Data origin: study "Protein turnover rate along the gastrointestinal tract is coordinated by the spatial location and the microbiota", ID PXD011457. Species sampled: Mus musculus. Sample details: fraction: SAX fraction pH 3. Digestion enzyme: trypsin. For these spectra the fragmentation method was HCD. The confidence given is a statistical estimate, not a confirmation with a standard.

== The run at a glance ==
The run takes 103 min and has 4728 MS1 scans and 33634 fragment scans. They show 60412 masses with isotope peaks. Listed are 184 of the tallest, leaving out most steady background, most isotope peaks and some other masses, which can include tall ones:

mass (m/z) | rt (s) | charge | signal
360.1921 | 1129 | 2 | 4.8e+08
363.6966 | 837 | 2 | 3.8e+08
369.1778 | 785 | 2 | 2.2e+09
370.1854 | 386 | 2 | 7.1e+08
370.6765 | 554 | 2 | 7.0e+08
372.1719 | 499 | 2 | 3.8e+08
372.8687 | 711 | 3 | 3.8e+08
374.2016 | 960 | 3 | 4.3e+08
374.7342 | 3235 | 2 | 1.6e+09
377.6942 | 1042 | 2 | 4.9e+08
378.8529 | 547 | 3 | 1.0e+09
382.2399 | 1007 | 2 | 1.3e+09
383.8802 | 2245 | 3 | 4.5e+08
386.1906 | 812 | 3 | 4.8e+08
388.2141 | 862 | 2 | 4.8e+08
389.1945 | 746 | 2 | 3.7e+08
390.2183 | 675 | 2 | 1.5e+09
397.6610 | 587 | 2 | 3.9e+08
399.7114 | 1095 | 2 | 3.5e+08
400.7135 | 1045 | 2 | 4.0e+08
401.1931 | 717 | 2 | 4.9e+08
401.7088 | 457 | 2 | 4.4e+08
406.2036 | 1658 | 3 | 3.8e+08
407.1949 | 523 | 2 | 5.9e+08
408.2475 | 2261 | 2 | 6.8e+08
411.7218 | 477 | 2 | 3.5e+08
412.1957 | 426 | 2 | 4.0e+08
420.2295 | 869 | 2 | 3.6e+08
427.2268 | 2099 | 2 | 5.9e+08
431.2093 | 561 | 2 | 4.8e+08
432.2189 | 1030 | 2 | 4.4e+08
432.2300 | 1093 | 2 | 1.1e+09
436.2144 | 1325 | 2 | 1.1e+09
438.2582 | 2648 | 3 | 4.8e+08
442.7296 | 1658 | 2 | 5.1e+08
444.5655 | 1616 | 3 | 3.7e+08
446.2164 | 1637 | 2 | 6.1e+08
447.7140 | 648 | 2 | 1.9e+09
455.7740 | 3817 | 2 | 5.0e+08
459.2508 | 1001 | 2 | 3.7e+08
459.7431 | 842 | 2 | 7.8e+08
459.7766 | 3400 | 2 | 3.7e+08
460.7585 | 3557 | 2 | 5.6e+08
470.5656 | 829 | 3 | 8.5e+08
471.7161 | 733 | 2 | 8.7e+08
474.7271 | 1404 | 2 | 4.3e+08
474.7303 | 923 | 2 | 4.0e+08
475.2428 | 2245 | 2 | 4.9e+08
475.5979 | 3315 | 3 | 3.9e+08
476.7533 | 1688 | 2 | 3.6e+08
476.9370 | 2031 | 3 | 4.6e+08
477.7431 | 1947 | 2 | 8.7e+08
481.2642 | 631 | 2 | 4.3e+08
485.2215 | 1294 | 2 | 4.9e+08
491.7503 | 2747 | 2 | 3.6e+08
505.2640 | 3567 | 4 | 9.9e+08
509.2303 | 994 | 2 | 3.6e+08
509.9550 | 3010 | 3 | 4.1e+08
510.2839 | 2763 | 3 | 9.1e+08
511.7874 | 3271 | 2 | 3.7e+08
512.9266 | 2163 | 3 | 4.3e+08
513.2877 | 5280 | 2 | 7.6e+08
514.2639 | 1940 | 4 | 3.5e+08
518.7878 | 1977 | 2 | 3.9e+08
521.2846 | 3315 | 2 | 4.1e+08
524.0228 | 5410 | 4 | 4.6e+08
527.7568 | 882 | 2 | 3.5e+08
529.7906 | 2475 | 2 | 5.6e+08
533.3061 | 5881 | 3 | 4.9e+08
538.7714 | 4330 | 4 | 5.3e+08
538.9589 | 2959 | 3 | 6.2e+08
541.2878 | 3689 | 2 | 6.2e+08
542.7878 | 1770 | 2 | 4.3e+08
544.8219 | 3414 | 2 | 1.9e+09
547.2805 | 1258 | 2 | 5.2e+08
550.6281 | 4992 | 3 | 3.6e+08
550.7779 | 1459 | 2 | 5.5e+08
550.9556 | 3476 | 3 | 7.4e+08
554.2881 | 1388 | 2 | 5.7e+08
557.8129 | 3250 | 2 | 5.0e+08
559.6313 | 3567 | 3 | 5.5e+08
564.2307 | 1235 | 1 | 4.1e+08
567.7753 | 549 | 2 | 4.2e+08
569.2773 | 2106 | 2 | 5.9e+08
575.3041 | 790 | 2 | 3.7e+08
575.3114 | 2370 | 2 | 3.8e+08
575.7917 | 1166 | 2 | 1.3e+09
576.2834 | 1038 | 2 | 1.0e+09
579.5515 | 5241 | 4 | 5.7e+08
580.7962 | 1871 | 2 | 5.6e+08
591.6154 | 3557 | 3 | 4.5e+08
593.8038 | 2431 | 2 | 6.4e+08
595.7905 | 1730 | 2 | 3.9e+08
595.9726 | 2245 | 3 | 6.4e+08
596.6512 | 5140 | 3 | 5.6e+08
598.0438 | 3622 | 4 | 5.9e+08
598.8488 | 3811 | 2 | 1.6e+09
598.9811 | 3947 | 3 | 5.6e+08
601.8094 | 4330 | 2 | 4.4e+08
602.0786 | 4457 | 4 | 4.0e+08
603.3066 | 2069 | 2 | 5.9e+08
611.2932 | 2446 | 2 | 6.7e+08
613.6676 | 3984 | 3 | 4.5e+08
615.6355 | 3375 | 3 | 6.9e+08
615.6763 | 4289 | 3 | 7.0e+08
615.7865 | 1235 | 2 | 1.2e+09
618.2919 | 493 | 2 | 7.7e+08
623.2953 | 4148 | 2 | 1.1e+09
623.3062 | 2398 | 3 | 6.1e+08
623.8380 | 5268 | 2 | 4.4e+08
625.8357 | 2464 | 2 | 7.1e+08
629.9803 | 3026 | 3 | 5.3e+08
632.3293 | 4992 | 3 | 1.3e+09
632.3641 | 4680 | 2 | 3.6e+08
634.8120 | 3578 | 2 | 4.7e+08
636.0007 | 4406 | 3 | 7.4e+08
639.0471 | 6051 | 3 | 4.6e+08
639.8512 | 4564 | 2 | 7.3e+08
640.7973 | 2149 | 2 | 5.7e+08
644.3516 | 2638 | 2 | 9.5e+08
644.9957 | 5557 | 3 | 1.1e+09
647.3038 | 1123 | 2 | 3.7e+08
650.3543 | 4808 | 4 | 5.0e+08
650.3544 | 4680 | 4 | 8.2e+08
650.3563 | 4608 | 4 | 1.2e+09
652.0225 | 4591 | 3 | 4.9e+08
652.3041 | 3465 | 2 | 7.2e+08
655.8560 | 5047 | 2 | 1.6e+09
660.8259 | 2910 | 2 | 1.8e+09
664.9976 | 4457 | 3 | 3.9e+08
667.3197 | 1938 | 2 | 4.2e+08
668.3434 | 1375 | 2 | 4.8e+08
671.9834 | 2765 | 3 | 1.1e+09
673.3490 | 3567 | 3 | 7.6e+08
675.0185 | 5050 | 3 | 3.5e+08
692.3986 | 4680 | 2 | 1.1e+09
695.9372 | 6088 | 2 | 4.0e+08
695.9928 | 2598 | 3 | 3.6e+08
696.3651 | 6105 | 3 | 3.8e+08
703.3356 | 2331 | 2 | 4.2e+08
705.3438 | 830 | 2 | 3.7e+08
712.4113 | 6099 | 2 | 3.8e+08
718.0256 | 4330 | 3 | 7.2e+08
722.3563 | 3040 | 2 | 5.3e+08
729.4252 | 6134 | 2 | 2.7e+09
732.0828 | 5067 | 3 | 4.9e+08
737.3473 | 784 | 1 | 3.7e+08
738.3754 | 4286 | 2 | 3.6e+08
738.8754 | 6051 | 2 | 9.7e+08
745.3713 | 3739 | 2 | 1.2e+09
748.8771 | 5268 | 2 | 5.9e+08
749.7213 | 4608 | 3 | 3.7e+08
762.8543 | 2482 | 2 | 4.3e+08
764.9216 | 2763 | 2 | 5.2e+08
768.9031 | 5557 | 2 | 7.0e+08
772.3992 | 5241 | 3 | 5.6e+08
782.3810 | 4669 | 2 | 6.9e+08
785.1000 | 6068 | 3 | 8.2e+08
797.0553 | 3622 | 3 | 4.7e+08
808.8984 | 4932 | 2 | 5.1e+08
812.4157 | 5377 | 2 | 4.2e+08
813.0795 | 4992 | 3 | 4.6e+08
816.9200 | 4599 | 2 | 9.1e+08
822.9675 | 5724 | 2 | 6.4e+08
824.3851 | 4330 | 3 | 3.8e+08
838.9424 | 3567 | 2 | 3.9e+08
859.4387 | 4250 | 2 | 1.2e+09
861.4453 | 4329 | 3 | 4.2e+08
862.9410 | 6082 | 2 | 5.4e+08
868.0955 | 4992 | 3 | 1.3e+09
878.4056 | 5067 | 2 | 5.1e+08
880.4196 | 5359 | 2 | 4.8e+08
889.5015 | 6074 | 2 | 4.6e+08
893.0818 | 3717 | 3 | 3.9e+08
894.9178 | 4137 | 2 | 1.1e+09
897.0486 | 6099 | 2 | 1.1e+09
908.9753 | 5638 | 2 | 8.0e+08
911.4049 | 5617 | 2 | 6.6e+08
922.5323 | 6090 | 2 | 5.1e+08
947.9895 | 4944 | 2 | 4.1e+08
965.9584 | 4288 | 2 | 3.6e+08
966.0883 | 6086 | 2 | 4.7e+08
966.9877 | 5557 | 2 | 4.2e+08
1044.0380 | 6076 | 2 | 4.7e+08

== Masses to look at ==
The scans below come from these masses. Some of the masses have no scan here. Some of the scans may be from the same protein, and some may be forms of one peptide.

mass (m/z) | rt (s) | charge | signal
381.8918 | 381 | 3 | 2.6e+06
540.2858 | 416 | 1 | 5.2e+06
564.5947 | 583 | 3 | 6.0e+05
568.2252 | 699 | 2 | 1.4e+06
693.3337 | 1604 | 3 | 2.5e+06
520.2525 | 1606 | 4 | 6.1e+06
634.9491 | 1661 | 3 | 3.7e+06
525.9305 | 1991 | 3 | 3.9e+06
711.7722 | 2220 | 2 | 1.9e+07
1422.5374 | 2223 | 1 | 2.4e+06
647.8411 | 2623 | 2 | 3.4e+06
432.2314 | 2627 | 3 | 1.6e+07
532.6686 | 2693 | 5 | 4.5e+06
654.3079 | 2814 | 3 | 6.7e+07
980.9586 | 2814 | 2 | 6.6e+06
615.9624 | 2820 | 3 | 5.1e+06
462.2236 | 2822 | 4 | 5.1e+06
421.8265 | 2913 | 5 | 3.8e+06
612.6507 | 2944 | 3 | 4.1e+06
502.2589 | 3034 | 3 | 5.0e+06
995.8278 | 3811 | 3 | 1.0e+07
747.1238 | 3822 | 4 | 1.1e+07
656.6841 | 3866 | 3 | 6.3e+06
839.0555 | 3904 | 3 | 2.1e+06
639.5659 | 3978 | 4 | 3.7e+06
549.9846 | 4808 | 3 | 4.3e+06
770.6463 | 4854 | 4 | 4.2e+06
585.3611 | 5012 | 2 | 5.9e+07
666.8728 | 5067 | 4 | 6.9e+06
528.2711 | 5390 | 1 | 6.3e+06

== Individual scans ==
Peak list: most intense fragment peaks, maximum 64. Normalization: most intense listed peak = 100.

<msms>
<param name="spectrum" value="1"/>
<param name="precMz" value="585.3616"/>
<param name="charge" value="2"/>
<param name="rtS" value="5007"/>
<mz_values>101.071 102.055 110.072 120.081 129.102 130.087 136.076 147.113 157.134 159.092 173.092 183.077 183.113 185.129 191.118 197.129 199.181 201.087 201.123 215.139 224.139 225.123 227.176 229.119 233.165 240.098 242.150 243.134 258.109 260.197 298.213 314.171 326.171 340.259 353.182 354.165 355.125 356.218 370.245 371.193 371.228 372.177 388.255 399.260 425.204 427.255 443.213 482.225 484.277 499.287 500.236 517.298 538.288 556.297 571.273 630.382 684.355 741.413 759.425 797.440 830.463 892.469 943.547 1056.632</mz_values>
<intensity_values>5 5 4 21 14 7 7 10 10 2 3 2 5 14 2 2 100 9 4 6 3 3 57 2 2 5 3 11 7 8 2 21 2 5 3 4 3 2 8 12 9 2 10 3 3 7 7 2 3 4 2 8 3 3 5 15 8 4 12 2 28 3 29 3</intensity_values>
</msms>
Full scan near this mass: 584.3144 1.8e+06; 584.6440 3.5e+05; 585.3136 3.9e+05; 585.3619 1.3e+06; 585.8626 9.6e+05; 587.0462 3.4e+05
Ranked matches:
1. ILLAELEQLK (99%)
Protein: Vimentin (Vim, P20152)
Explained peaks:
ion	m/z
immonium Q	101.071
immonium E	102.055
y1-H2O	129.102
y1-NH3	130.087
y1	147.113
int LA-CO	157.134
int AE-CO	173.092
int AE-H2O	183.077
int LA	185.129
a2	199.181
int AE	201.087
int EL-CO	215.139
int EL-H2O	225.123
b2	227.176
int EQ-H2O	240.098
int QL	242.150
int EL	243.134
int EQ	258.109
y2	260.197
int LLA	298.213
int LAE	314.171
b3	340.259
int LEQ-H2O	353.182
int ELE-H2O	354.165
y3-H2O	370.245
int LEQ	371.193
y3-NH3	371.228
int ELE	372.177
y3	388.255
int LLAE	427.255
int AELE	443.213
int LEQL	484.277
y4-H2O	499.287
int ELEQ	500.236
y4	517.298
y5	630.382
y6-H2O	741.413
y6	759.425
y7	830.463
y8	943.547
y9	1056.632

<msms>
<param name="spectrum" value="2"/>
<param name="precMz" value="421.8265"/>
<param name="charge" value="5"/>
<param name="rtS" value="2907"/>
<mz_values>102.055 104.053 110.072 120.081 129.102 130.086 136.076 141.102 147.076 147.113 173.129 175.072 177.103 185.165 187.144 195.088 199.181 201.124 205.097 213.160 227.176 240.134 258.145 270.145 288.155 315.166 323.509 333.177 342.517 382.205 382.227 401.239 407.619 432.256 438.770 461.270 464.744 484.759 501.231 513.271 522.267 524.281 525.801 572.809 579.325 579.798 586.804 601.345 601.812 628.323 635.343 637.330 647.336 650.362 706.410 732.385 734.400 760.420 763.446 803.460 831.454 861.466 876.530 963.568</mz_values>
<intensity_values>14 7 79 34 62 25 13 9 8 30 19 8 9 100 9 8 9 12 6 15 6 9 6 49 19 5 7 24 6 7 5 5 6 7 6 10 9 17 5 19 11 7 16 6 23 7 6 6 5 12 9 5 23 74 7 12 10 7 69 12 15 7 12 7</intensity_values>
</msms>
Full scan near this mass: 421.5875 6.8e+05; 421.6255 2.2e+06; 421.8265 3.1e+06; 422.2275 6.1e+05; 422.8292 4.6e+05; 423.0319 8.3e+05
Ranked matches:
1. APFRTVMVHGFTLGEKGEK picked at isotope +1 (90%)
Protein: Isoleucine--tRNA ligase, mitochondrial (Iars2, Q8BIJ6)
Explained peaks:
ion	m/z
immonium E	102.055
immonium M	104.053
immonium H	110.072
immonium F	120.081
y1-H2O	129.102
y1-NH3	130.086
a2	141.102
y1	147.113
y2-H2O	258.145
y3-H2O	315.166
y3	333.177
y4	461.270
y10-H2O 2+	524.281
int PFRTV	601.345
y11 2+	601.812
y6	647.336
int PFRTVM	732.385
y7	760.420
y8	861.466

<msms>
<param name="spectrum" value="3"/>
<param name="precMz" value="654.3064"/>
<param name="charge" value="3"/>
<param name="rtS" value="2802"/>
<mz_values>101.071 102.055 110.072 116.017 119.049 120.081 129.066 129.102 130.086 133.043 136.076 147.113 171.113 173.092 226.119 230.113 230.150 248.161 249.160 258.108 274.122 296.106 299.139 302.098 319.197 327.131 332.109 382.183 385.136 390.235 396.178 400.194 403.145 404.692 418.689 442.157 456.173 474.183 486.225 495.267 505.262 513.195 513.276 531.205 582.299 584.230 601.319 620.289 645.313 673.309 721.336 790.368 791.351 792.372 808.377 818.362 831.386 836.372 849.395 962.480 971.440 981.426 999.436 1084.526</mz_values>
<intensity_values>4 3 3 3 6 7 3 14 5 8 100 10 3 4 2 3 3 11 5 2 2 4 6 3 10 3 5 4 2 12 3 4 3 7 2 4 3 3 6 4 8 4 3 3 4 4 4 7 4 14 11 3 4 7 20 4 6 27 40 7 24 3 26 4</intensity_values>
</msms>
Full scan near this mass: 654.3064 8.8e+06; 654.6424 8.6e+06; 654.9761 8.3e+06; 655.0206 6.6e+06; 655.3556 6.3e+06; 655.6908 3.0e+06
Ranked matches:
1. ENRLC(+57.02)YYIGATDDAATK (99%)
Protein: Mesencephalic astrocyte-derived neurotrophic factor (Manf, Q9CXI5)
Explained peaks:
ion	m/z
int GA-CO	101.071
a1	102.055
int GA	129.066
y1-H2O	129.102
y1-NH3	130.086
immonium C(cam)	133.043
immonium Y	136.076
y1	147.113
int IG	171.113
int AT	173.092
int GAT	230.113
y2-H2O	230.150
y2	248.161
int DAA	258.108
int LC(+57.02)	274.122
int YY-CO	299.139
int DDA	302.098
y3	319.197
int YY	327.131
int TDD	332.109
b3-H2O	382.183
y4	390.235
b3	400.194
int ATDD	403.145
b6 2+	418.689
b4-H2O	495.267
y5	505.262
b4	513.276
y6	620.289
a5	645.313
b5	673.309
y7	721.336
y8	792.372
a6	808.377
b6-H2O	818.362
y9-H2O	831.386
b6	836.372
y9	849.395
y10	962.480
a7	971.440
b7-H2O	981.426
b7	999.436

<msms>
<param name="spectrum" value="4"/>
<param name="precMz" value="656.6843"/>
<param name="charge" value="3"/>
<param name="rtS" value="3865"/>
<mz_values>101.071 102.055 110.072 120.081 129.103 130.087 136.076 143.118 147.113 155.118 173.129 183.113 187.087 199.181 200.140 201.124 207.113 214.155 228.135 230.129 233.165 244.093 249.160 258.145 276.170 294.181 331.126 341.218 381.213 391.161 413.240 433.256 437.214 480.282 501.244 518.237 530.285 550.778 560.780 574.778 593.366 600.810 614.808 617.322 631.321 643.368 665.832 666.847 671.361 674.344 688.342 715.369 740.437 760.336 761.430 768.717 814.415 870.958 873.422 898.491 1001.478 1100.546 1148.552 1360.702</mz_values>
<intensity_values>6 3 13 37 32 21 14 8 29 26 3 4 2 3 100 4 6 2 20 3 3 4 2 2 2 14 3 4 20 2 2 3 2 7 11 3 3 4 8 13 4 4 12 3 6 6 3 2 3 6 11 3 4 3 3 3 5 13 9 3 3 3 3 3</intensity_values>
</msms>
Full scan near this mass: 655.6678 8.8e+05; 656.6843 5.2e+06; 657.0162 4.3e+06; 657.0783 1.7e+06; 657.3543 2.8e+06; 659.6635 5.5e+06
Ranked matches:
1. (+57.02)-GILYRTHSDQFLVSFK (70%)
Protein: ATP synthase F(1) complex subunit gamma, mitochondrial (Atp5f1c, Q91VR2), if the peptide is right
Explained peaks:
ion	m/z
immonium Q	101.071
immonium H	110.072
immonium F	120.081
y1-H2O	129.103
y1-NH3	130.087
immonium Y	136.076
y1	147.113
a2	200.140
b2	228.135
int DQ	244.093
y2-H2O	276.170
y2	294.181
int SDQ	331.126
b3	341.218
y3	381.213
int DQF	391.161
int LYR	433.256
y4	480.282
b9 2+	550.778
y5	593.366
b10 2+	614.808
b11 2+	688.342
y6	740.437
b6	761.430
y13 2+	814.415
y14 2+	870.958
b7	898.491
b9	1100.546

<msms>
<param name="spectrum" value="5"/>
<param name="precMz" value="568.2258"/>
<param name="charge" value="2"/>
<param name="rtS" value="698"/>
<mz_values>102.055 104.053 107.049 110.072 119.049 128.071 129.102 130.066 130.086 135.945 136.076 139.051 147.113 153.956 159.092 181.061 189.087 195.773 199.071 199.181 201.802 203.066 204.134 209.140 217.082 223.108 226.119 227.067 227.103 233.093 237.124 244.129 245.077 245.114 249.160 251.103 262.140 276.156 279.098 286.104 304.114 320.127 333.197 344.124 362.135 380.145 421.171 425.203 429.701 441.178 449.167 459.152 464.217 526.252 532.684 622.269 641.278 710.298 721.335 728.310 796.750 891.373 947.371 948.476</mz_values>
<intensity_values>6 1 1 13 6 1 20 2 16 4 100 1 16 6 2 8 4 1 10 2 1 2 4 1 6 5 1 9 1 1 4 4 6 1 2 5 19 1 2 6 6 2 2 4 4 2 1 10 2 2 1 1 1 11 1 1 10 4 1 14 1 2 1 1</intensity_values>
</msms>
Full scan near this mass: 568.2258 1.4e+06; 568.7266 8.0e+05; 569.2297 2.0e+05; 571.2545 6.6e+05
Ranked matches:
1. EDYSDTYDK (99%)
Protein: Chloride intracellular channel protein (Clic5, A0A668KLB7)
Explained peaks:
ion	m/z
a1	102.055
y1-H2O	129.102
y1-NH3	130.086
immonium Y	136.076
y1	147.113
int SD	203.066
a2	217.082
int YS-CO	223.108
b2-H2O	227.067
int YS-H2O	233.093
y2-H2O	244.129
b2	245.077
y2-NH3	245.114
int YS	251.103
y2	262.140
int DY	279.098
int SDT-H2O	286.104
int SDT	304.114
a3	380.145
y3	425.203
y4	526.252
y5	641.278
y6-H2O	710.298
y6	728.310
y7	891.373

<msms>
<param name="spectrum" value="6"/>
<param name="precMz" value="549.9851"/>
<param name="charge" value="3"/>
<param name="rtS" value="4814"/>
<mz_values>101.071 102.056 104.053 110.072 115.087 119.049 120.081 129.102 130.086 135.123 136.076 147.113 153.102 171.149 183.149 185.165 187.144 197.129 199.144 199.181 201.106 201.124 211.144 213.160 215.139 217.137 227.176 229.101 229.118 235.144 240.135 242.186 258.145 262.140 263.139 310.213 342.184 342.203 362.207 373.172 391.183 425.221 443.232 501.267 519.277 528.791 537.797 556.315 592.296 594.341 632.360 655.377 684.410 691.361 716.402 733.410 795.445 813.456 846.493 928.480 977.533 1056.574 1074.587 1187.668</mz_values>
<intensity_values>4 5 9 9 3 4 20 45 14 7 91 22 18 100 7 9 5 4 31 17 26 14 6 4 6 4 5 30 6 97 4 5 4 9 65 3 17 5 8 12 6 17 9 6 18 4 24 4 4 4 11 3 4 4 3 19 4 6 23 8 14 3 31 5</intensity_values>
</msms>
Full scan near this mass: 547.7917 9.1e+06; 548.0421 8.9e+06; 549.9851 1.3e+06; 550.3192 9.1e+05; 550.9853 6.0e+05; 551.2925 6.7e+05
Ranked matches:
1. VVYVLPMLTIKEDK (99%)
Protein: Leucine--tRNA ligase, cytoplasmic (Lars1, Q8BMJ2)
Explained peaks:
ion	m/z
immonium E	102.056
immonium M	104.053
y1-H2O	129.102
y1-NH3	130.086
immonium Y	136.076
y1	147.113
a2	171.149
int LP-CO	183.149
int VL-CO	185.165
int LT-CO	187.144
int LT-H2O	197.129
b2	199.144
int PM-CO	201.106
int LP	211.144
int VL	213.160
int LT	215.139
int PM	229.101
int VY-CO	235.144
int KE-H2O	240.135
int IK	242.186
int KE	258.145
y2	262.140
int VY	263.139
int VLP	310.213
int LPM	342.184
b3	362.207
y3-H2O	373.172
y3	391.183
int PMLT	443.232
y4-H2O	501.267
y4	519.277
y9-H2O 2+	528.791
y9 2+	537.797
int PMLTI	556.315
y10 2+	594.341
y5	632.360
int PMLTIK	684.410
y12-H2O 2+	716.402
y6	733.410
y7	846.493
y8	977.533
y9-H2O	1056.574
y9	1074.587
y10	1187.668

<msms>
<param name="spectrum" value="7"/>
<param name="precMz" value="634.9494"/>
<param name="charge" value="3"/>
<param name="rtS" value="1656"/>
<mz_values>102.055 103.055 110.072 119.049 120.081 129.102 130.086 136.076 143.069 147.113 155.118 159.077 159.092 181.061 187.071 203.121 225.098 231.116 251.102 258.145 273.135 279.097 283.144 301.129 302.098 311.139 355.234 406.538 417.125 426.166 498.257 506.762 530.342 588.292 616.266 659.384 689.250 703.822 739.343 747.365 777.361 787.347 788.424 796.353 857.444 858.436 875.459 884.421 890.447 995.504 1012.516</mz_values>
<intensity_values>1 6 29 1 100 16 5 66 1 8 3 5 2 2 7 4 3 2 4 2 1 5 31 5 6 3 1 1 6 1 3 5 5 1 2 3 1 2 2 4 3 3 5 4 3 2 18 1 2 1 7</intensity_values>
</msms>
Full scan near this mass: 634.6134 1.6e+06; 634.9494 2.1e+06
Ranked matches:
1. FYDADDYHSEENRIK picked at isotope +1 (99%)
Protein: Probable gluconokinase (Idnk, Q8R0J8)
Explained peaks:
ion	m/z
immonium E	102.055
immonium H	110.072
immonium F	120.081
y1-H2O	129.102
y1-NH3	130.086
immonium Y	136.076
y1	147.113
int DA-CO	159.077
int DA	187.071
int HS	225.098
int YD-CO	251.102
int YH-CO	273.135
int YD	279.097
a2	283.144
int YH	301.129
int DAD	302.098
b2	311.139
int DADD	417.125
b3	426.166
y8 2+	506.762
y4	530.342
y9 2+	588.292
y5	659.384
y13-H2O 2+	787.347
y6	788.424
y13 2+	796.353
y7-H2O	857.444
y7-NH3	858.436
y7	875.459
y8	1012.516

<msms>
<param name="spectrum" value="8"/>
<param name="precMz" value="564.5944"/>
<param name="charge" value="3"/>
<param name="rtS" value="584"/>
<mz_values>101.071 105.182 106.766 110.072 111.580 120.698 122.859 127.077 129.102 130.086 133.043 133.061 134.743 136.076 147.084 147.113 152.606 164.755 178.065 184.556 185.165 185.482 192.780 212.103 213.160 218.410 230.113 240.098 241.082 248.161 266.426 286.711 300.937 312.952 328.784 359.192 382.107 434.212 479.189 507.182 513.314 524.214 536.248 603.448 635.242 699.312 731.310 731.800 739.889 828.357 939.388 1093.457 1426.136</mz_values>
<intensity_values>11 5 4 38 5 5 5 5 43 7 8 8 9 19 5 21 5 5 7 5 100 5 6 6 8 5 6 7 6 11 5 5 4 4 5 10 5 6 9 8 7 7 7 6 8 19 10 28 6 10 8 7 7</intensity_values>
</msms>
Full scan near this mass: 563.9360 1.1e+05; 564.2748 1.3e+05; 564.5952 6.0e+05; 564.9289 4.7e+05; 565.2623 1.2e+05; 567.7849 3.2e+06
Ranked matches:
1. VIQEEHQEYC(+57.02)QTK (99%)
Protein: DIS3-like exonuclease 1 (Dis3l, Q8C0S1)
Explained peaks:
ion	m/z
immonium Q	101.071
immonium H	110.072
y1-H2O	129.102
y1-NH3	130.086
immonium C(cam)	133.043
immonium Y	136.076
y1	147.113
a2	185.165
int QT-H2O	212.103
b2	213.160
int QT	230.113
y2	248.161
y3-NH3	359.192
int QEEH	524.214
y4	536.248
y5	699.312
y11-H2O 2+	731.310
y11-NH3 2+	731.800
y6	828.357
y7-NH3	939.388

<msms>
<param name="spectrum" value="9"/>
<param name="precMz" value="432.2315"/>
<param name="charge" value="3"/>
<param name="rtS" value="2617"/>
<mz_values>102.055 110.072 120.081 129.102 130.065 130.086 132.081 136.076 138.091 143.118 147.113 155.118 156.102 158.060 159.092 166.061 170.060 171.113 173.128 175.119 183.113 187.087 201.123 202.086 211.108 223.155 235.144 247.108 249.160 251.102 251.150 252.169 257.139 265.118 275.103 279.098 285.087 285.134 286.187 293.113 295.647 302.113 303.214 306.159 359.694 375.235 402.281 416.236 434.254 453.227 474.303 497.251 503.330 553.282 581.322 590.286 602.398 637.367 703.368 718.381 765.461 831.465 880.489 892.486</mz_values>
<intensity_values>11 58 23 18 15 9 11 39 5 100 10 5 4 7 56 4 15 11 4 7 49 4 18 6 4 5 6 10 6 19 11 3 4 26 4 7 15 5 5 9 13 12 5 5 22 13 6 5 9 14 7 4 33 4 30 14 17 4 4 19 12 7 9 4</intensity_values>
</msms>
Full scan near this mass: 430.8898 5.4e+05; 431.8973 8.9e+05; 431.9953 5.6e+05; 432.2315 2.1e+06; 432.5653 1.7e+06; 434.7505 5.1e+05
Ranked matches:
1. EVWDYVTVRK (99%)
Protein: Retinoid-inducible serine carboxypeptidase (Scpep1, Q920A5)
Explained peaks:
ion	m/z
a1	102.055
y1-H2O	129.102
y1-NH3	130.086
immonium Y	136.076
y1	147.113
immonium W	159.092
a2	201.123
b2-H2O	211.108
y4 2+	252.169
y2-NH3	286.187
y2	303.214
y3	402.281
y4	503.330
y5	602.398
y6	765.461
y7	880.489

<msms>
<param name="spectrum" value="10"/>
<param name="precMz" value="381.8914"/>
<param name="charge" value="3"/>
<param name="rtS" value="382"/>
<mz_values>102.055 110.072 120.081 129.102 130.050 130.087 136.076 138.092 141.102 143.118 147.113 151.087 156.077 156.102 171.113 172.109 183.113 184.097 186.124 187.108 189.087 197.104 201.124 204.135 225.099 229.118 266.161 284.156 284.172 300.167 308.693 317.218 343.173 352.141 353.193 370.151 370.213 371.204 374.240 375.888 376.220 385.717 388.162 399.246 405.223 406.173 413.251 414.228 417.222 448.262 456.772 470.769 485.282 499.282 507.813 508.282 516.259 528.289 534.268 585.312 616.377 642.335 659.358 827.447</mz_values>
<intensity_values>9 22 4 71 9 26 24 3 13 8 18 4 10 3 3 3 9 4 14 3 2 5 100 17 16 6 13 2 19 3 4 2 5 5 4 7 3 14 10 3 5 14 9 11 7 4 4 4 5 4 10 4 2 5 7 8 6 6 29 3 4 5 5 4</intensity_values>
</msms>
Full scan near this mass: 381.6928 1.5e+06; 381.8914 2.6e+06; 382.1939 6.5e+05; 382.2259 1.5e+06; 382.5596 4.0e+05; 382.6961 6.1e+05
Ranked matches:
1. KEVEEVILGK (60%)
Protein: Zinc finger protein 408 (Zfp408, H7BX78), if the peptide is right
Explained peaks:
ion	m/z
immonium E	102.055
y1-H2O	129.102
y1-NH3	130.087
y1	147.113
y2-H2O	186.124
y2-NH3	187.108
y2	204.135
y3	317.218
parent-H2O 3+	375.888
parent-NH3 3+	376.220
y7-NH3 2+	385.717
b7-H2O 2+	405.223
b7 2+	414.228
b8 2+	470.769
b9 2+	499.282
y9 2+	508.282
b7	827.447

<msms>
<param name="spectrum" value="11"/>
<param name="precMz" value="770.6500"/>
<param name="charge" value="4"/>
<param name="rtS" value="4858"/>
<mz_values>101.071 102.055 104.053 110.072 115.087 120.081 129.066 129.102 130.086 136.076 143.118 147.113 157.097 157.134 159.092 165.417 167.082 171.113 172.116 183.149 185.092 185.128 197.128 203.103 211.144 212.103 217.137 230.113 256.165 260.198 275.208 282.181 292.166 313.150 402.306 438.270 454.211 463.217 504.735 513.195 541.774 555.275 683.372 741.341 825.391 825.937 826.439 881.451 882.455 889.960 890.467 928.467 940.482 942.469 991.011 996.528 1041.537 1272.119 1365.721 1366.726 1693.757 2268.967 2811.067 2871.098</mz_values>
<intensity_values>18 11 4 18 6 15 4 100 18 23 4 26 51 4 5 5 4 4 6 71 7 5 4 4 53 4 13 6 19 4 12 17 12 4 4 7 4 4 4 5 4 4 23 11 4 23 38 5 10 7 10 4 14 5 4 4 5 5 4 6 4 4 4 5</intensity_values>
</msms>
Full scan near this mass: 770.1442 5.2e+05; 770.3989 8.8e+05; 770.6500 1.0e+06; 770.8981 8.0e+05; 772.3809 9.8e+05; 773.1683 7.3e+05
Ranked matches:
1. GVVPLAGTDGETTTQGLDGLLERC(+57.02)AQYKK picked at isotope +2 (90%)
Protein: Fructose-bisphosphate aldolase C (Aldoc, P05063)
Explained peaks:
ion	m/z
immonium Q	101.071
immonium E	102.055
int AG	129.066
a2	129.102
y1-NH3	130.086
immonium Y	136.076
int GL-CO	143.118
y1	147.113
b2	157.097
int LA-CO	157.134
int GL	171.113
int PL-CO	183.149
int TT-H2O	185.092
int LA	185.128
int VP	197.128
int TT	203.103
int PL	211.144
int TQ-H2O	212.103
int TQ	230.113
b3	256.165
y2	275.208
int PLA	282.181
int YK	292.166
y3	438.270
y8 2+	541.774
int PLAGTD	555.275
y11 2+	683.372
y14 2+	825.937
y14 2+ isotope	826.439
y15-NH3 2+	881.451
y15 2+	889.960
y15 2+ isotope	890.467
y16 2+	940.482
y17 2+	991.011
y18 2+	1041.537
y11	1365.721
y11 isotope	1366.726

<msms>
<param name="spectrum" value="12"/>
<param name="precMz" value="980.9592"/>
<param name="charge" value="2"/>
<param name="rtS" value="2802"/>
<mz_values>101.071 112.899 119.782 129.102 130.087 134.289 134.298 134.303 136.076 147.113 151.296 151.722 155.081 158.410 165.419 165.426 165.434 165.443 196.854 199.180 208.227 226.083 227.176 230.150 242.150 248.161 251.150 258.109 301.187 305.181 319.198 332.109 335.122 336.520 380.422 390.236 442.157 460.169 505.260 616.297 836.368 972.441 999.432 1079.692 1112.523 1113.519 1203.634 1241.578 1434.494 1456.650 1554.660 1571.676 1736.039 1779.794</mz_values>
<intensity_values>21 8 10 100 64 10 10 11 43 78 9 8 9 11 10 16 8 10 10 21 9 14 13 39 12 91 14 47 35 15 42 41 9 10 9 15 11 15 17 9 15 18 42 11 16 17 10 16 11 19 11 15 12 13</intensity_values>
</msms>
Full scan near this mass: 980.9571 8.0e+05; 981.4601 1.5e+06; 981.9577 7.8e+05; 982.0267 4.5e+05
Same neutral mass as scan 3, in a different charge state and at about the same time. Recurring here: scan 3's b6, b7, y1, y2, y3, y4 and y5.
Ranked matches:
1. ENRLC(+57.02)YYIGATDDAATK (99%)
Protein: Mesencephalic astrocyte-derived neurotrophic factor (Manf, Q9CXI5)
Explained peaks:
ion	m/z
y1-H2O	129.102
y1-NH3	130.087
immonium Y	136.076
y1	147.113
b2-H2O	226.083
y2-H2O	230.150
int IGA	242.150
y2	248.161
int DAA	258.109
y3-H2O	301.187
y3	319.198
int TDD	332.109
y4	390.236
y5	505.260
b6	836.368
parent-NH3 2+	972.441
b7	999.432
b8	1112.523
b8 isotope	1113.519
b12	1456.650
b13-NH3	1554.660
b13	1571.676

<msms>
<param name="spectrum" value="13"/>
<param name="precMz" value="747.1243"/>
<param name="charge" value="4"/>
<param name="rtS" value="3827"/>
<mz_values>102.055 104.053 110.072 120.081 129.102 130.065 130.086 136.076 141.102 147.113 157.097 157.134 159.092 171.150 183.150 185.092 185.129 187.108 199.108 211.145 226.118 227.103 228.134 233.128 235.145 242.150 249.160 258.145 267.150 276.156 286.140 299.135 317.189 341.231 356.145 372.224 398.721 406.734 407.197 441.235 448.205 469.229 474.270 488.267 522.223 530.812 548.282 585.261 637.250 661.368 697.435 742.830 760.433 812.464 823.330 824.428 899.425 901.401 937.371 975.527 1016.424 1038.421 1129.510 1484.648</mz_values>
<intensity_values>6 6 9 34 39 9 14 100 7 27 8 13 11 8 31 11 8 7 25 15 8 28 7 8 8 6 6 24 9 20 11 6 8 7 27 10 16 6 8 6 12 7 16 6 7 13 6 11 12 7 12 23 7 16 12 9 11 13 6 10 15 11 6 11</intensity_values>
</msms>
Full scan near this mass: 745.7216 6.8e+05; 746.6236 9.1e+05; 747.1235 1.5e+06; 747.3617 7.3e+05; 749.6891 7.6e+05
Ranked matches:
1. ALRKLDDYLNSPLPEEIDTNTHGDEK picked at isotope +2 (98%)
Protein: Chloride intracellular channel protein (Clic5, A0A668KLB7)
Explained peaks:
ion	m/z
immonium E	102.055
immonium H	110.072
y1-H2O	129.102
y1-NH3	130.086
immonium Y	136.076
y1	147.113
int SP-CO	157.097
a2	157.134
int PL-CO	183.150
int SP	185.092
b2	185.129
int PE-CO	199.108
int PL	211.145
int PE	227.103
int LN	228.134
y2-H2O	258.145
y2	276.156
int NSP	299.135
b3	341.231
int PEE	356.145
b7 2+	406.734
y4	448.205
int LPEE	469.229
b8 2+	488.267
y5	585.261
b6	697.435
y13 2+	742.830
b7	812.464
y8	901.401
b8	975.527
y9	1016.424
y10	1129.510
y13	1484.648

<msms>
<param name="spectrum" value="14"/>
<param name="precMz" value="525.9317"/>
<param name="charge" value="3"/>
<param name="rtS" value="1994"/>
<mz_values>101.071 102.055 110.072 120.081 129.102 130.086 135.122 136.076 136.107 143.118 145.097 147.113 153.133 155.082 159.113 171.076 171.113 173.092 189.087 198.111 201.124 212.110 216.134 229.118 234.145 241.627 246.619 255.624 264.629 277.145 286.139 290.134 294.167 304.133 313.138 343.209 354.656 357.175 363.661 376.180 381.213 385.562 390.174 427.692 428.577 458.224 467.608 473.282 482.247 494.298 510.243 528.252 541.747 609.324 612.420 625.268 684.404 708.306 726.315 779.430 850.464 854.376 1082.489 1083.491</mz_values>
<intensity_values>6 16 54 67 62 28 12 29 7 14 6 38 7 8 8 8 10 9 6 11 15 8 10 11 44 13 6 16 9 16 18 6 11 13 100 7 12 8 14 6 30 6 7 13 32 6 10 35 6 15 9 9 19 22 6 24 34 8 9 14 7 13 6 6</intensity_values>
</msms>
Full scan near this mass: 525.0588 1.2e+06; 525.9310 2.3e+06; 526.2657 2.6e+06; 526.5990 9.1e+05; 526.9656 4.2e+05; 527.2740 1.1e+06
Ranked matches:
1. HRESN(+0.98)TAGIDIFSK (99%)
Protein: Chloride intracellular channel protein (Clic5, A0A668KLB7)
Explained peaks:
ion	m/z
immonium E	102.055
immonium H	110.072
immonium F	120.081
y1-H2O	129.102
y1-NH3	130.086
int GI-CO	143.118
int TA-CO	145.097
y1	147.113
int TA-H2O	155.082
int GI	171.113
int TA	173.092
int ID-CO	201.124
b3 2+	212.110
y2-H2O	216.134
int ID	229.118
y2	234.145
b4-H2O 2+	246.619
b4 2+	255.624
int GID	286.139
b2	294.167
b5-H2O 2+	304.133
b5 2+	313.138
b6-H2O 2+	354.656
int AGID	357.175
b6 2+	363.661
y3	381.213
b7-H2O 2+	390.174
b8 2+	427.692
a4	482.247
y4	494.298
b4	510.243
b10 2+	541.747
y5	609.324
b5	625.268
b6-H2O	708.306
b6	726.315
y7	779.430
y8	850.464
b8	854.376
b10	1082.489
b10 isotope	1083.491

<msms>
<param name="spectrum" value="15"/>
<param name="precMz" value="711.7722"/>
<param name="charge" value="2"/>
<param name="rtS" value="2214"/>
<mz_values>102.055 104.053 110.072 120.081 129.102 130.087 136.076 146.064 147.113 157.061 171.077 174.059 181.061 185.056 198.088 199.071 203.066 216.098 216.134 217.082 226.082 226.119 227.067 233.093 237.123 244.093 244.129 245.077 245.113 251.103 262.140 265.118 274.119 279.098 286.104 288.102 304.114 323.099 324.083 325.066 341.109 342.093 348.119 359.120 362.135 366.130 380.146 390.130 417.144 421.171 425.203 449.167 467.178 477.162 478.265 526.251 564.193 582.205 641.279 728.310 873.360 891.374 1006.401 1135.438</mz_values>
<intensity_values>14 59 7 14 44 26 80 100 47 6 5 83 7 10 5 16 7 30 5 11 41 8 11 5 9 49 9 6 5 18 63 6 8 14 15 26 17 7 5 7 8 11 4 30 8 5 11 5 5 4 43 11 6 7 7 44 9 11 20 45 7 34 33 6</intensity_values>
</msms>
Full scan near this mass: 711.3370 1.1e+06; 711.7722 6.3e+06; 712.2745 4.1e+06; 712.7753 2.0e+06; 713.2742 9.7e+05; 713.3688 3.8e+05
Compared with scan 5, the neutral mass is about 287.09 Da heavier. Shared peaks include scan 5's y1, y2, y3, y4, y5, y6 and y7.
Ranked matches:
1. (+42.01)-MNEDYSDTYDK (99%)
Protein: Chloride intracellular channel protein (Clic5, A0A668KLB7)
Explained peaks:
ion	m/z
immonium E	102.055
immonium M	104.053
y1-H2O	129.102
y1-NH3	130.087
immonium Y	136.076
a1	146.064
y1	147.113
b1	174.059
int SD-H2O	185.056
int DT-H2O	199.071
int SD	203.066
int NE-CO	216.098
int DT	217.082
int NE-H2O	226.082
int ED-H2O	227.067
int YS-H2O	233.093
int TY-CO	237.123
int NE	244.093
y2-H2O	244.129
int ED	245.077
y2-NH3	245.113
int YS	251.103
y2	262.140
int TY	265.118
int DY	279.098
int SDT-H2O	286.104
b2	288.102
int SDT	304.114
int NED-H2O	341.109
int DYS-H2O	348.119
int NED	359.120
int DTY-H2O	362.135
int DYS	366.130
int DTY	380.146
b3	417.144
y3	425.203
int YSDT	467.178
y4	526.251
y5	641.279
y6	728.310
y7-H2O	873.360
y7	891.374
y8	1006.401
y9	1135.438

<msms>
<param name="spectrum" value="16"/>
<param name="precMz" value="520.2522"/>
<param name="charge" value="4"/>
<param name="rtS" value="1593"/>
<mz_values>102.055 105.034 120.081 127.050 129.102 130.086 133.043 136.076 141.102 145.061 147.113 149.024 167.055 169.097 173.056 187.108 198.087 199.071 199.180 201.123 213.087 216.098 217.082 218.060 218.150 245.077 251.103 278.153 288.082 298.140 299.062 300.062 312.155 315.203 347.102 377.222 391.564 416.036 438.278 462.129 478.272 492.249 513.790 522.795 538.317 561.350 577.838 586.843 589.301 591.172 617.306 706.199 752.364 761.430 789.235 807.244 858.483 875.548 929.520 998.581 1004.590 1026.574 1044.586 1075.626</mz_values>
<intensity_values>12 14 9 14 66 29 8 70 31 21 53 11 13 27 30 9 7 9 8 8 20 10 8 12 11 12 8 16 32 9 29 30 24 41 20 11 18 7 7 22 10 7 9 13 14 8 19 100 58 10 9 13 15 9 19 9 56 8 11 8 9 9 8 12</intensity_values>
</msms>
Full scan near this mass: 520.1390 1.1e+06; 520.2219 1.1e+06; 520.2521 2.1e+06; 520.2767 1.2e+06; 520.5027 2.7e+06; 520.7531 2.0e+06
Ranked matches:
1. C(+57.02)GEDEDTVPAEYRLKPAK (99%)
Protein: Calpastatin (Cast, P51125)
Explained peaks:
ion	m/z
immonium E	102.055
y1-H2O	129.102
y1-NH3	130.086
a1	133.043
immonium Y	136.076
int PA-CO	141.102
y1	147.113
int PA	169.097
int DT-H2O	199.071
y2-NH3	201.123
int DT	217.082
b2	218.060
y2	218.150
int ED	245.077
int PAE	298.140
y3	315.203
b3	347.102
y10 3+	391.564
y7 2+	438.278
b4	462.129
y9 2+	538.317
int YRLK	561.350
y10-H2O 2+	577.838
y10 2+	586.843
b5	591.172
int PAEYR	617.306
b6	706.199
b7-H2O	789.235
b7	807.244
y7	875.548
y8	1004.590
y9	1075.626

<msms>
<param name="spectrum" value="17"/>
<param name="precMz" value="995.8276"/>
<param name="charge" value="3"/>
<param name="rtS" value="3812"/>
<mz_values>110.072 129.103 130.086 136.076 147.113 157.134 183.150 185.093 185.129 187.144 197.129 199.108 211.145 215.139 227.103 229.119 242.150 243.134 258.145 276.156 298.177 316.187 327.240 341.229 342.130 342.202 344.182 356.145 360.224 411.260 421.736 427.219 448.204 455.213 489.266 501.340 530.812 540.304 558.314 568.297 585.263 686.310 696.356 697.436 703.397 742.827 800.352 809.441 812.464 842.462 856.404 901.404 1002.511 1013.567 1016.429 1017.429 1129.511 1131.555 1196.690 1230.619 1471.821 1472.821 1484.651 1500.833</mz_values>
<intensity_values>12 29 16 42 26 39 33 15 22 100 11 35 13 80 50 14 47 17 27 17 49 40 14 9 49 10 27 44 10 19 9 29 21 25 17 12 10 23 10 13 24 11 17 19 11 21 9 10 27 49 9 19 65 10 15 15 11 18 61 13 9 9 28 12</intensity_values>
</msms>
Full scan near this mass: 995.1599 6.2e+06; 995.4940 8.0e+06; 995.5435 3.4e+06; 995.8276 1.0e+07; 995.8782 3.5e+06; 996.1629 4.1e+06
Ranked matches:
1. ALRKLDDYLNSPLPEEIDTNTHGDEK picked at isotope +2 (95%)
Protein: Chloride intracellular channel protein (Clic5, A0A668KLB7)
Explained peaks:
ion	m/z
immonium H	110.072
y1-H2O	129.103
y1-NH3	130.086
immonium Y	136.076
y1	147.113
a2	157.134
b2	185.129
y2-H2O	258.145
y2	276.156
int SPL	298.177
b3	341.229
int PEE	356.145
y4	448.204
y5	585.263
y6	686.310
b6	697.436
y13 2+	742.827
y7	800.352
b7	812.464
y8	901.404
y9	1016.429
y9 isotope	1017.429
y10	1129.511
y13	1484.651

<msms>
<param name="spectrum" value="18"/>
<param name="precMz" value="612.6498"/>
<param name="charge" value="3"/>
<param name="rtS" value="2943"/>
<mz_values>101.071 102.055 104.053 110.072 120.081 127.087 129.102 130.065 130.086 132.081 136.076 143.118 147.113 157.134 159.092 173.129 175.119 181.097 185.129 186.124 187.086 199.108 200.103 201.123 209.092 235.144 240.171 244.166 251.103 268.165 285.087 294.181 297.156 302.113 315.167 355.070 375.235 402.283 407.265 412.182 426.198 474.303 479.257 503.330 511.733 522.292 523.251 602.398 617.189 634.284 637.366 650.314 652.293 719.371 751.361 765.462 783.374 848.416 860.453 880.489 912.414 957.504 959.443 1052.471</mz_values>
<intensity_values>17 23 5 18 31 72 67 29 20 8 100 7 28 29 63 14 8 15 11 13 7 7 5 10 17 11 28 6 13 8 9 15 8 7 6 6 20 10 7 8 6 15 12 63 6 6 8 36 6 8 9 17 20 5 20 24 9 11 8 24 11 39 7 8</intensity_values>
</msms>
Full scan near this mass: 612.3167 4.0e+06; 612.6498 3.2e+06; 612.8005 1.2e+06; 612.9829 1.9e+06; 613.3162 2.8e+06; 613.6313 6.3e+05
Ranked matches:
1. EPEGKEVWDYVTVRK picked at isotope +1 (90%)
Protein: Retinoid-inducible serine carboxypeptidase (Scpep1, Q920A5)
Explained peaks:
ion	m/z
a1	102.055
y1-H2O	129.102
y1-NH3	130.086
immonium Y	136.076
y1	147.113
immonium W	159.092
int VT-CO	173.129
int GK	186.124
a2	199.108
int VT	201.123
b2-H2O	209.092
int EGK-H2O	297.156
int WD	302.113
int EGK	315.167
y3	402.283
y4	503.330
b5-H2O	523.251
y5	602.398
b6-H2O	652.293
b7-H2O	751.361
y6	765.462
y7	880.489
b9-H2O	1052.471

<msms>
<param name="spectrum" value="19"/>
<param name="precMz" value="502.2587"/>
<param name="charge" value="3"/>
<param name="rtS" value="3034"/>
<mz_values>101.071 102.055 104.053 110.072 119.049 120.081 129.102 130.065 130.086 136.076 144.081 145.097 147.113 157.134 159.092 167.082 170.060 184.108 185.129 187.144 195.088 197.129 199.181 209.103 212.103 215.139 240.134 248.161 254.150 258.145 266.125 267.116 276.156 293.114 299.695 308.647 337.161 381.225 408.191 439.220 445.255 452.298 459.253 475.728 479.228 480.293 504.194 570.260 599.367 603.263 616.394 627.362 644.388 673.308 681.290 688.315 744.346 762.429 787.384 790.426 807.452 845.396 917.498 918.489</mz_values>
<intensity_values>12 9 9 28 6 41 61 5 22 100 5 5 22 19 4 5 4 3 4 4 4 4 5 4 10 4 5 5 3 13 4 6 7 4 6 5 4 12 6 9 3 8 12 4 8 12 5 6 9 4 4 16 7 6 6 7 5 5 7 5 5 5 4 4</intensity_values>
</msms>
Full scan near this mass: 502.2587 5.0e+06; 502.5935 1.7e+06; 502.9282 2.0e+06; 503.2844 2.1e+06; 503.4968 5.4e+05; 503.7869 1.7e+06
Ranked matches:
1. QLRVFYQMYEK (99%)
Protein: Isoleucine--tRNA ligase, mitochondrial (Iars2, Q8BIJ6)
Explained peaks:
ion	m/z
a1	101.071
immonium E	102.055
immonium M	104.053
immonium F	120.081
y1-H2O	129.102
y1-NH3	130.086
immonium Y	136.076
y1	147.113
y2-H2O	258.145
y2	276.156
int YE	293.114
b3-NH3	381.225
y3	439.220
b7-H2O 2+	459.253
b4-NH3	480.293
y4	570.260
a5	616.394
b5-NH3	627.362
b5	644.388
y5-NH3	681.290
b6-NH3	790.426
b6	807.452
b7-H2O	917.498
b7-NH3	918.489

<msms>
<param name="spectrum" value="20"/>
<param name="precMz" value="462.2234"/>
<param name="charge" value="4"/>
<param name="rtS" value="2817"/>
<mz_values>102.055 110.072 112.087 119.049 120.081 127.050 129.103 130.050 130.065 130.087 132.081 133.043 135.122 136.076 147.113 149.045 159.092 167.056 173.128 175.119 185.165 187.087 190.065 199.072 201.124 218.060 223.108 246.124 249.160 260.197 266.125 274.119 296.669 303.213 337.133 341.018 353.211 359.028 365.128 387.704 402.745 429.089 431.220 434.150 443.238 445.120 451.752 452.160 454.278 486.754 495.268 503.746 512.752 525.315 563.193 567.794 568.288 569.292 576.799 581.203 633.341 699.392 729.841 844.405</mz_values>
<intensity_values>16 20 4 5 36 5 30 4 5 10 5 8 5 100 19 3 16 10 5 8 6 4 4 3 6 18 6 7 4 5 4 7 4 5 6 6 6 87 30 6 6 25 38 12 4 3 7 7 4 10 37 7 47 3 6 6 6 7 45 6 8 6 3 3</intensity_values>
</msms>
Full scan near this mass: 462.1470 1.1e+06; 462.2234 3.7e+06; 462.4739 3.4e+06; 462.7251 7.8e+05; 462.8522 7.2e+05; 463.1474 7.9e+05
Ranked matches:
1. C(+57.02)GFSELYSWQRERK (99%)
Protein: Isoleucine--tRNA ligase, mitochondrial (Iars2, Q8BIJ6)
Explained peaks:
ion	m/z
immonium E	102.055
immonium R-NH3	112.087
immonium F	120.081
y1-H2O	129.103
y1-NH3	130.087
a1	133.043
immonium Y	136.076
y1	147.113
immonium W	159.092
a2	190.065
b2	218.060
int SW-CO	246.124
int SW	274.119
y2	303.213
a3	337.133
b3	365.128
b4-H2O	434.150
y6-NH3 2+	443.238
y6 2+	451.752
b4	452.160
y7-NH3 2+	486.754
y7 2+	495.268
b5-H2O	563.193
y8-H2O 2+	567.794
y8-NH3 2+	568.288
y8 2+	576.799
b5	581.203
y9 2+	633.341
y5-NH3	699.392

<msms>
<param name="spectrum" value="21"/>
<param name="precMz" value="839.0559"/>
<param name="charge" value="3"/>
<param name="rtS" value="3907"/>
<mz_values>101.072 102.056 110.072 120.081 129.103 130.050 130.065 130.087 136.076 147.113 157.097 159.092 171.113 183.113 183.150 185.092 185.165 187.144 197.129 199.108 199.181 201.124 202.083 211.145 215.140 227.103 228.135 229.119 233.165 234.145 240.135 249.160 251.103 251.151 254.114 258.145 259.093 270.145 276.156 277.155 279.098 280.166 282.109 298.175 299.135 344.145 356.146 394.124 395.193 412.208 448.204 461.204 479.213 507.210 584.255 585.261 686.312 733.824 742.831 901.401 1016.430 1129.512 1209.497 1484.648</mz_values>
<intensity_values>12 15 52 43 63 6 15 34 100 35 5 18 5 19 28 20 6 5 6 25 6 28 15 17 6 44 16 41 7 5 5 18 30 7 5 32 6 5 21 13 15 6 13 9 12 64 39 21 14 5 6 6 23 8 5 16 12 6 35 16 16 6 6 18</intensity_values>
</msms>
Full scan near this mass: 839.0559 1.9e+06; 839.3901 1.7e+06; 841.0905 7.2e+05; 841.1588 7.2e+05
Ranked matches:
1. LDDYLNSPLPEEIDTNTHGDEK (99%)
Protein: Chloride intracellular channel protein (Clic5, A0A668KLB7)
Explained peaks:
ion	m/z
immonium E	102.056
immonium H	110.072
y1-H2O	129.103
y1-NH3	130.087
immonium Y	136.076
y1	147.113
int SP-CO	157.097
int PL-CO	183.150
int SP	185.092
int PE-CO	199.108
a2	201.124
int NS	202.083
int PL	211.145
int PE	227.103
int LN	228.135
b2	229.119
int YL-CO	249.160
int DY-CO	251.103
y2-H2O	258.145
int EE	259.093
y2	276.156
int YL	277.155
int DY	279.098
int SPL-H2O	280.166
int SPL	298.175
int NSP	299.135
b3	344.145
int PEE	356.146
int DDY	394.124
y4	448.204
a4	479.213
b4	507.210
int PEEID	584.255
y5	585.261
y6	686.312
y13-H2O 2+	733.824
y13 2+	742.831
y8	901.401
y9	1016.430
y10	1129.512
y13	1484.648

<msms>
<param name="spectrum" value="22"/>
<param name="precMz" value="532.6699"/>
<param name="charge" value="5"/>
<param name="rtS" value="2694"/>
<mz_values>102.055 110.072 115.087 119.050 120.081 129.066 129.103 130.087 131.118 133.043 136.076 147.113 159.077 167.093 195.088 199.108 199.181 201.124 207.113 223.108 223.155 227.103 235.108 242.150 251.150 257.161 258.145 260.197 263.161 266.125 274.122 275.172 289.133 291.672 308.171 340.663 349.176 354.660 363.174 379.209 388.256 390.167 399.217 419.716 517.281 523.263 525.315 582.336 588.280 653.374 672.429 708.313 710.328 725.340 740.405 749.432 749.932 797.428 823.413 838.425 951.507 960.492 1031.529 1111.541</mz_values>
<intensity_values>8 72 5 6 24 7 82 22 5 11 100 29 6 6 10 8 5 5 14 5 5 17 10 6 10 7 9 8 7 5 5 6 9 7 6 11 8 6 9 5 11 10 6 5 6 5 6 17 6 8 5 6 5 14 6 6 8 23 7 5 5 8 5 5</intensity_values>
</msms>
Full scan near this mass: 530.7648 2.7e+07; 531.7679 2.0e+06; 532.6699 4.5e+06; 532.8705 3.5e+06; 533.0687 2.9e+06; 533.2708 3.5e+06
Ranked matches:
1. KGEIC(+57.02)HLLC(+57.02)KPEYAYGSAGHLQK (99%)
Protein: Peptidyl-prolyl cis-trans isomerase FKBP5 (Fkbp5, Q64378)
Explained peaks:
ion	m/z
immonium E	102.055
immonium H	110.072
int AG	129.066
y1-H2O	129.103
y1-NH3	130.087
immonium C(cam)	133.043
immonium Y	136.076
y1	147.113
int SA	159.077
int GH-CO	167.093
int GH	195.088
int PE-CO	199.108
int YA-CO	207.113
int HL-CO	223.155
int PE	227.103
int YA	235.108
int LQ	242.150
int HL	251.150
y2-H2O	257.161
y2-NH3	258.145
y4 2+	263.161
int AGH	266.125
int IC(+57.02)	274.122
y2	275.172
int C(+57.02)K	289.133
y5 2+	291.672
int GHL	308.171
b6-NH3 2+	354.660
b6 2+	363.174
int HLQ	379.209
y3	388.256
int PEY	390.167
y8 2+	399.217
b7 2+	419.716
y4	525.315
y5	582.336
b5	588.280
y6	653.374
b6-NH3	708.313
b6	725.340
y7	740.405
y8	797.428
b7	838.425
b8	951.507
y9	960.492
y10	1031.529
b9	1111.541

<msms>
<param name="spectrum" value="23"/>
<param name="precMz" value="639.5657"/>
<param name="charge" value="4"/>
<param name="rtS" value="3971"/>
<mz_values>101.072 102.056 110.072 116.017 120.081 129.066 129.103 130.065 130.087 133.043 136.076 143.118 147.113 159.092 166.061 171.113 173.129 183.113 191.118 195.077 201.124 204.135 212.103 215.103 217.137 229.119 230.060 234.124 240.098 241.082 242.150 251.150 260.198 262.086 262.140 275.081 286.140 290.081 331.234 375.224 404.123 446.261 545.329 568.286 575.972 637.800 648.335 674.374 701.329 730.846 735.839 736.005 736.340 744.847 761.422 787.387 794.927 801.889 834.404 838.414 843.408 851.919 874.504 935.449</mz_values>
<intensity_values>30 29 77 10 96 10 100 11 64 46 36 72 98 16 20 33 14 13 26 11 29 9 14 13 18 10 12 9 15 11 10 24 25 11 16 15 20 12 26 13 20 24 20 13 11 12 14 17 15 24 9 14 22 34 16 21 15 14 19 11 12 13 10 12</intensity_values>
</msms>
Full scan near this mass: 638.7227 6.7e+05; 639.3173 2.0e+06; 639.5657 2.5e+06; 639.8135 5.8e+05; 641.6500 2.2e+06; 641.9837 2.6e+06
Ranked matches:
1. QESNEYRRQVQSLTC(+57.02)EVDALK picked at isotope +2 (85%)
Protein: Vimentin (Vim, P20152)
Explained peaks:
ion	m/z
a1	101.072
immonium E	102.056
y1-H2O	129.103
y1-NH3	130.087
immonium C(cam)	133.043
immonium Y	136.076
y1	147.113
b2-H2O	240.098
b2-NH3	241.082
y2	260.198
int VDA	286.140
y3	331.234
y4	446.261
y5	545.329
y10 2+	568.286
y6	674.374
b11-NH3 2+	701.329
b12-NH3 2+	744.847
y7	834.404
b14-NH3 2+	851.919
y8	935.449

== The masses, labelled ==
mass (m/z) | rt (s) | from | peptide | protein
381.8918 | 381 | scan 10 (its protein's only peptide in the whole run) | KEVEEVILGK (uncertain) | Zfp408, if the peptide is right (rests on one peptide)
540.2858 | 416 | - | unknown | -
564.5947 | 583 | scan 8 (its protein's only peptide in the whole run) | VIQEEHQEYC(+57.02)QTK | Dis3l (rests on one peptide)
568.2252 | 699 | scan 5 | EDYSDTYDK | Clic5
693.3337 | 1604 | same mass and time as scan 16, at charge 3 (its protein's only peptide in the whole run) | C(+57.02)GEDEDTVPAEYRLKPAK | Cast (rests on one peptide)
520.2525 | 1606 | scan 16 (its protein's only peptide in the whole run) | C(+57.02)GEDEDTVPAEYRLKPAK | Cast (rests on one peptide)
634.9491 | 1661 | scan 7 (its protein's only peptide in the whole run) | FYDADDYHSEENRIK picked at isotope +1 | Idnk (rests on one peptide)
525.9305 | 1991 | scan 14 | HRESN(+0.98)TAGIDIFSK | Clic5
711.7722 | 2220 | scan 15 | (+42.01)-MNEDYSDTYDK | Clic5
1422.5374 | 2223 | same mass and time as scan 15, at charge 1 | (+42.01)-MNEDYSDTYDK | Clic5
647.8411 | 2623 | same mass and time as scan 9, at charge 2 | EVWDYVTVRK | Scpep1
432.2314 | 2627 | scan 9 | EVWDYVTVRK | Scpep1
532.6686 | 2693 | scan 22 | KGEIC(+57.02)HLLC(+57.02)KPEYAYGSAGHLQK | Fkbp5
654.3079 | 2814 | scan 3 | ENRLC(+57.02)YYIGATDDAATK | Manf
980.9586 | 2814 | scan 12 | ENRLC(+57.02)YYIGATDDAATK | Manf
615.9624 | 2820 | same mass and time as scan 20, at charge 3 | C(+57.02)GFSELYSWQRERK | Iars2
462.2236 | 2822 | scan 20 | C(+57.02)GFSELYSWQRERK | Iars2
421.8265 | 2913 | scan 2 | APFRTVMVHGFTLGEKGEK picked at isotope +1 | Iars2
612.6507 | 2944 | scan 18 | EPEGKEVWDYVTVRK picked at isotope +1 | Scpep1
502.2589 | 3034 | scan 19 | QLRVFYQMYEK | Iars2
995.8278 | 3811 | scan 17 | ALRKLDDYLNSPLPEEIDTNTHGDEK picked at isotope +2 | Clic5
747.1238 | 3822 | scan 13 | ALRKLDDYLNSPLPEEIDTNTHGDEK picked at isotope +2 | Clic5
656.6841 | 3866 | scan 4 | (+57.02)-GILYRTHSDQFLVSFK (uncertain) | Atp5f1c, if the peptide is right
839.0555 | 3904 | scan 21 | LDDYLNSPLPEEIDTNTHGDEK | Clic5
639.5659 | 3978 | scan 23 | QESNEYRRQVQSLTC(+57.02)EVDALK picked at isotope +2 | Vim
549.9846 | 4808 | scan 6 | VVYVLPMLTIKEDK | Lars1
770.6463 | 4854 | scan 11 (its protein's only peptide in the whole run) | GVVPLAGTDGETTTQGLDGLLERC(+57.02)AQYKK picked at isotope +2 | Aldoc (rests on one peptide)
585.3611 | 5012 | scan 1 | ILLAELEQLK | Vim
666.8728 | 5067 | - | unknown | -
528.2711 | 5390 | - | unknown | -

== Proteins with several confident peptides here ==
- Scans 1 and 23: 2 peptides of Vimentin (Vim, P20152). These scans cover residues 130-139 and 314-334 of its 466 residues.
- Scans 2, 19 and 20: 3 peptides of Isoleucine--tRNA ligase, mitochondrial (Iars2, Q8BIJ6). These scans cover residues 91-104, 223-233 and 646-664 of its 1012 residues.
- Scans 5, 13, 14, 15, 17 and 21: 5 peptides of Chloride intracellular channel protein (Clic5, A0A668KLB7). These scans cover residues 1-11, 342-355 and 378-403 of its 485 residues.
- Scans 9 and 18: 2 peptides of Retinoid-inducible serine carboxypeptidase (Scpep1, Q920A5). These scans cover residues 33-47 of its 452 residues.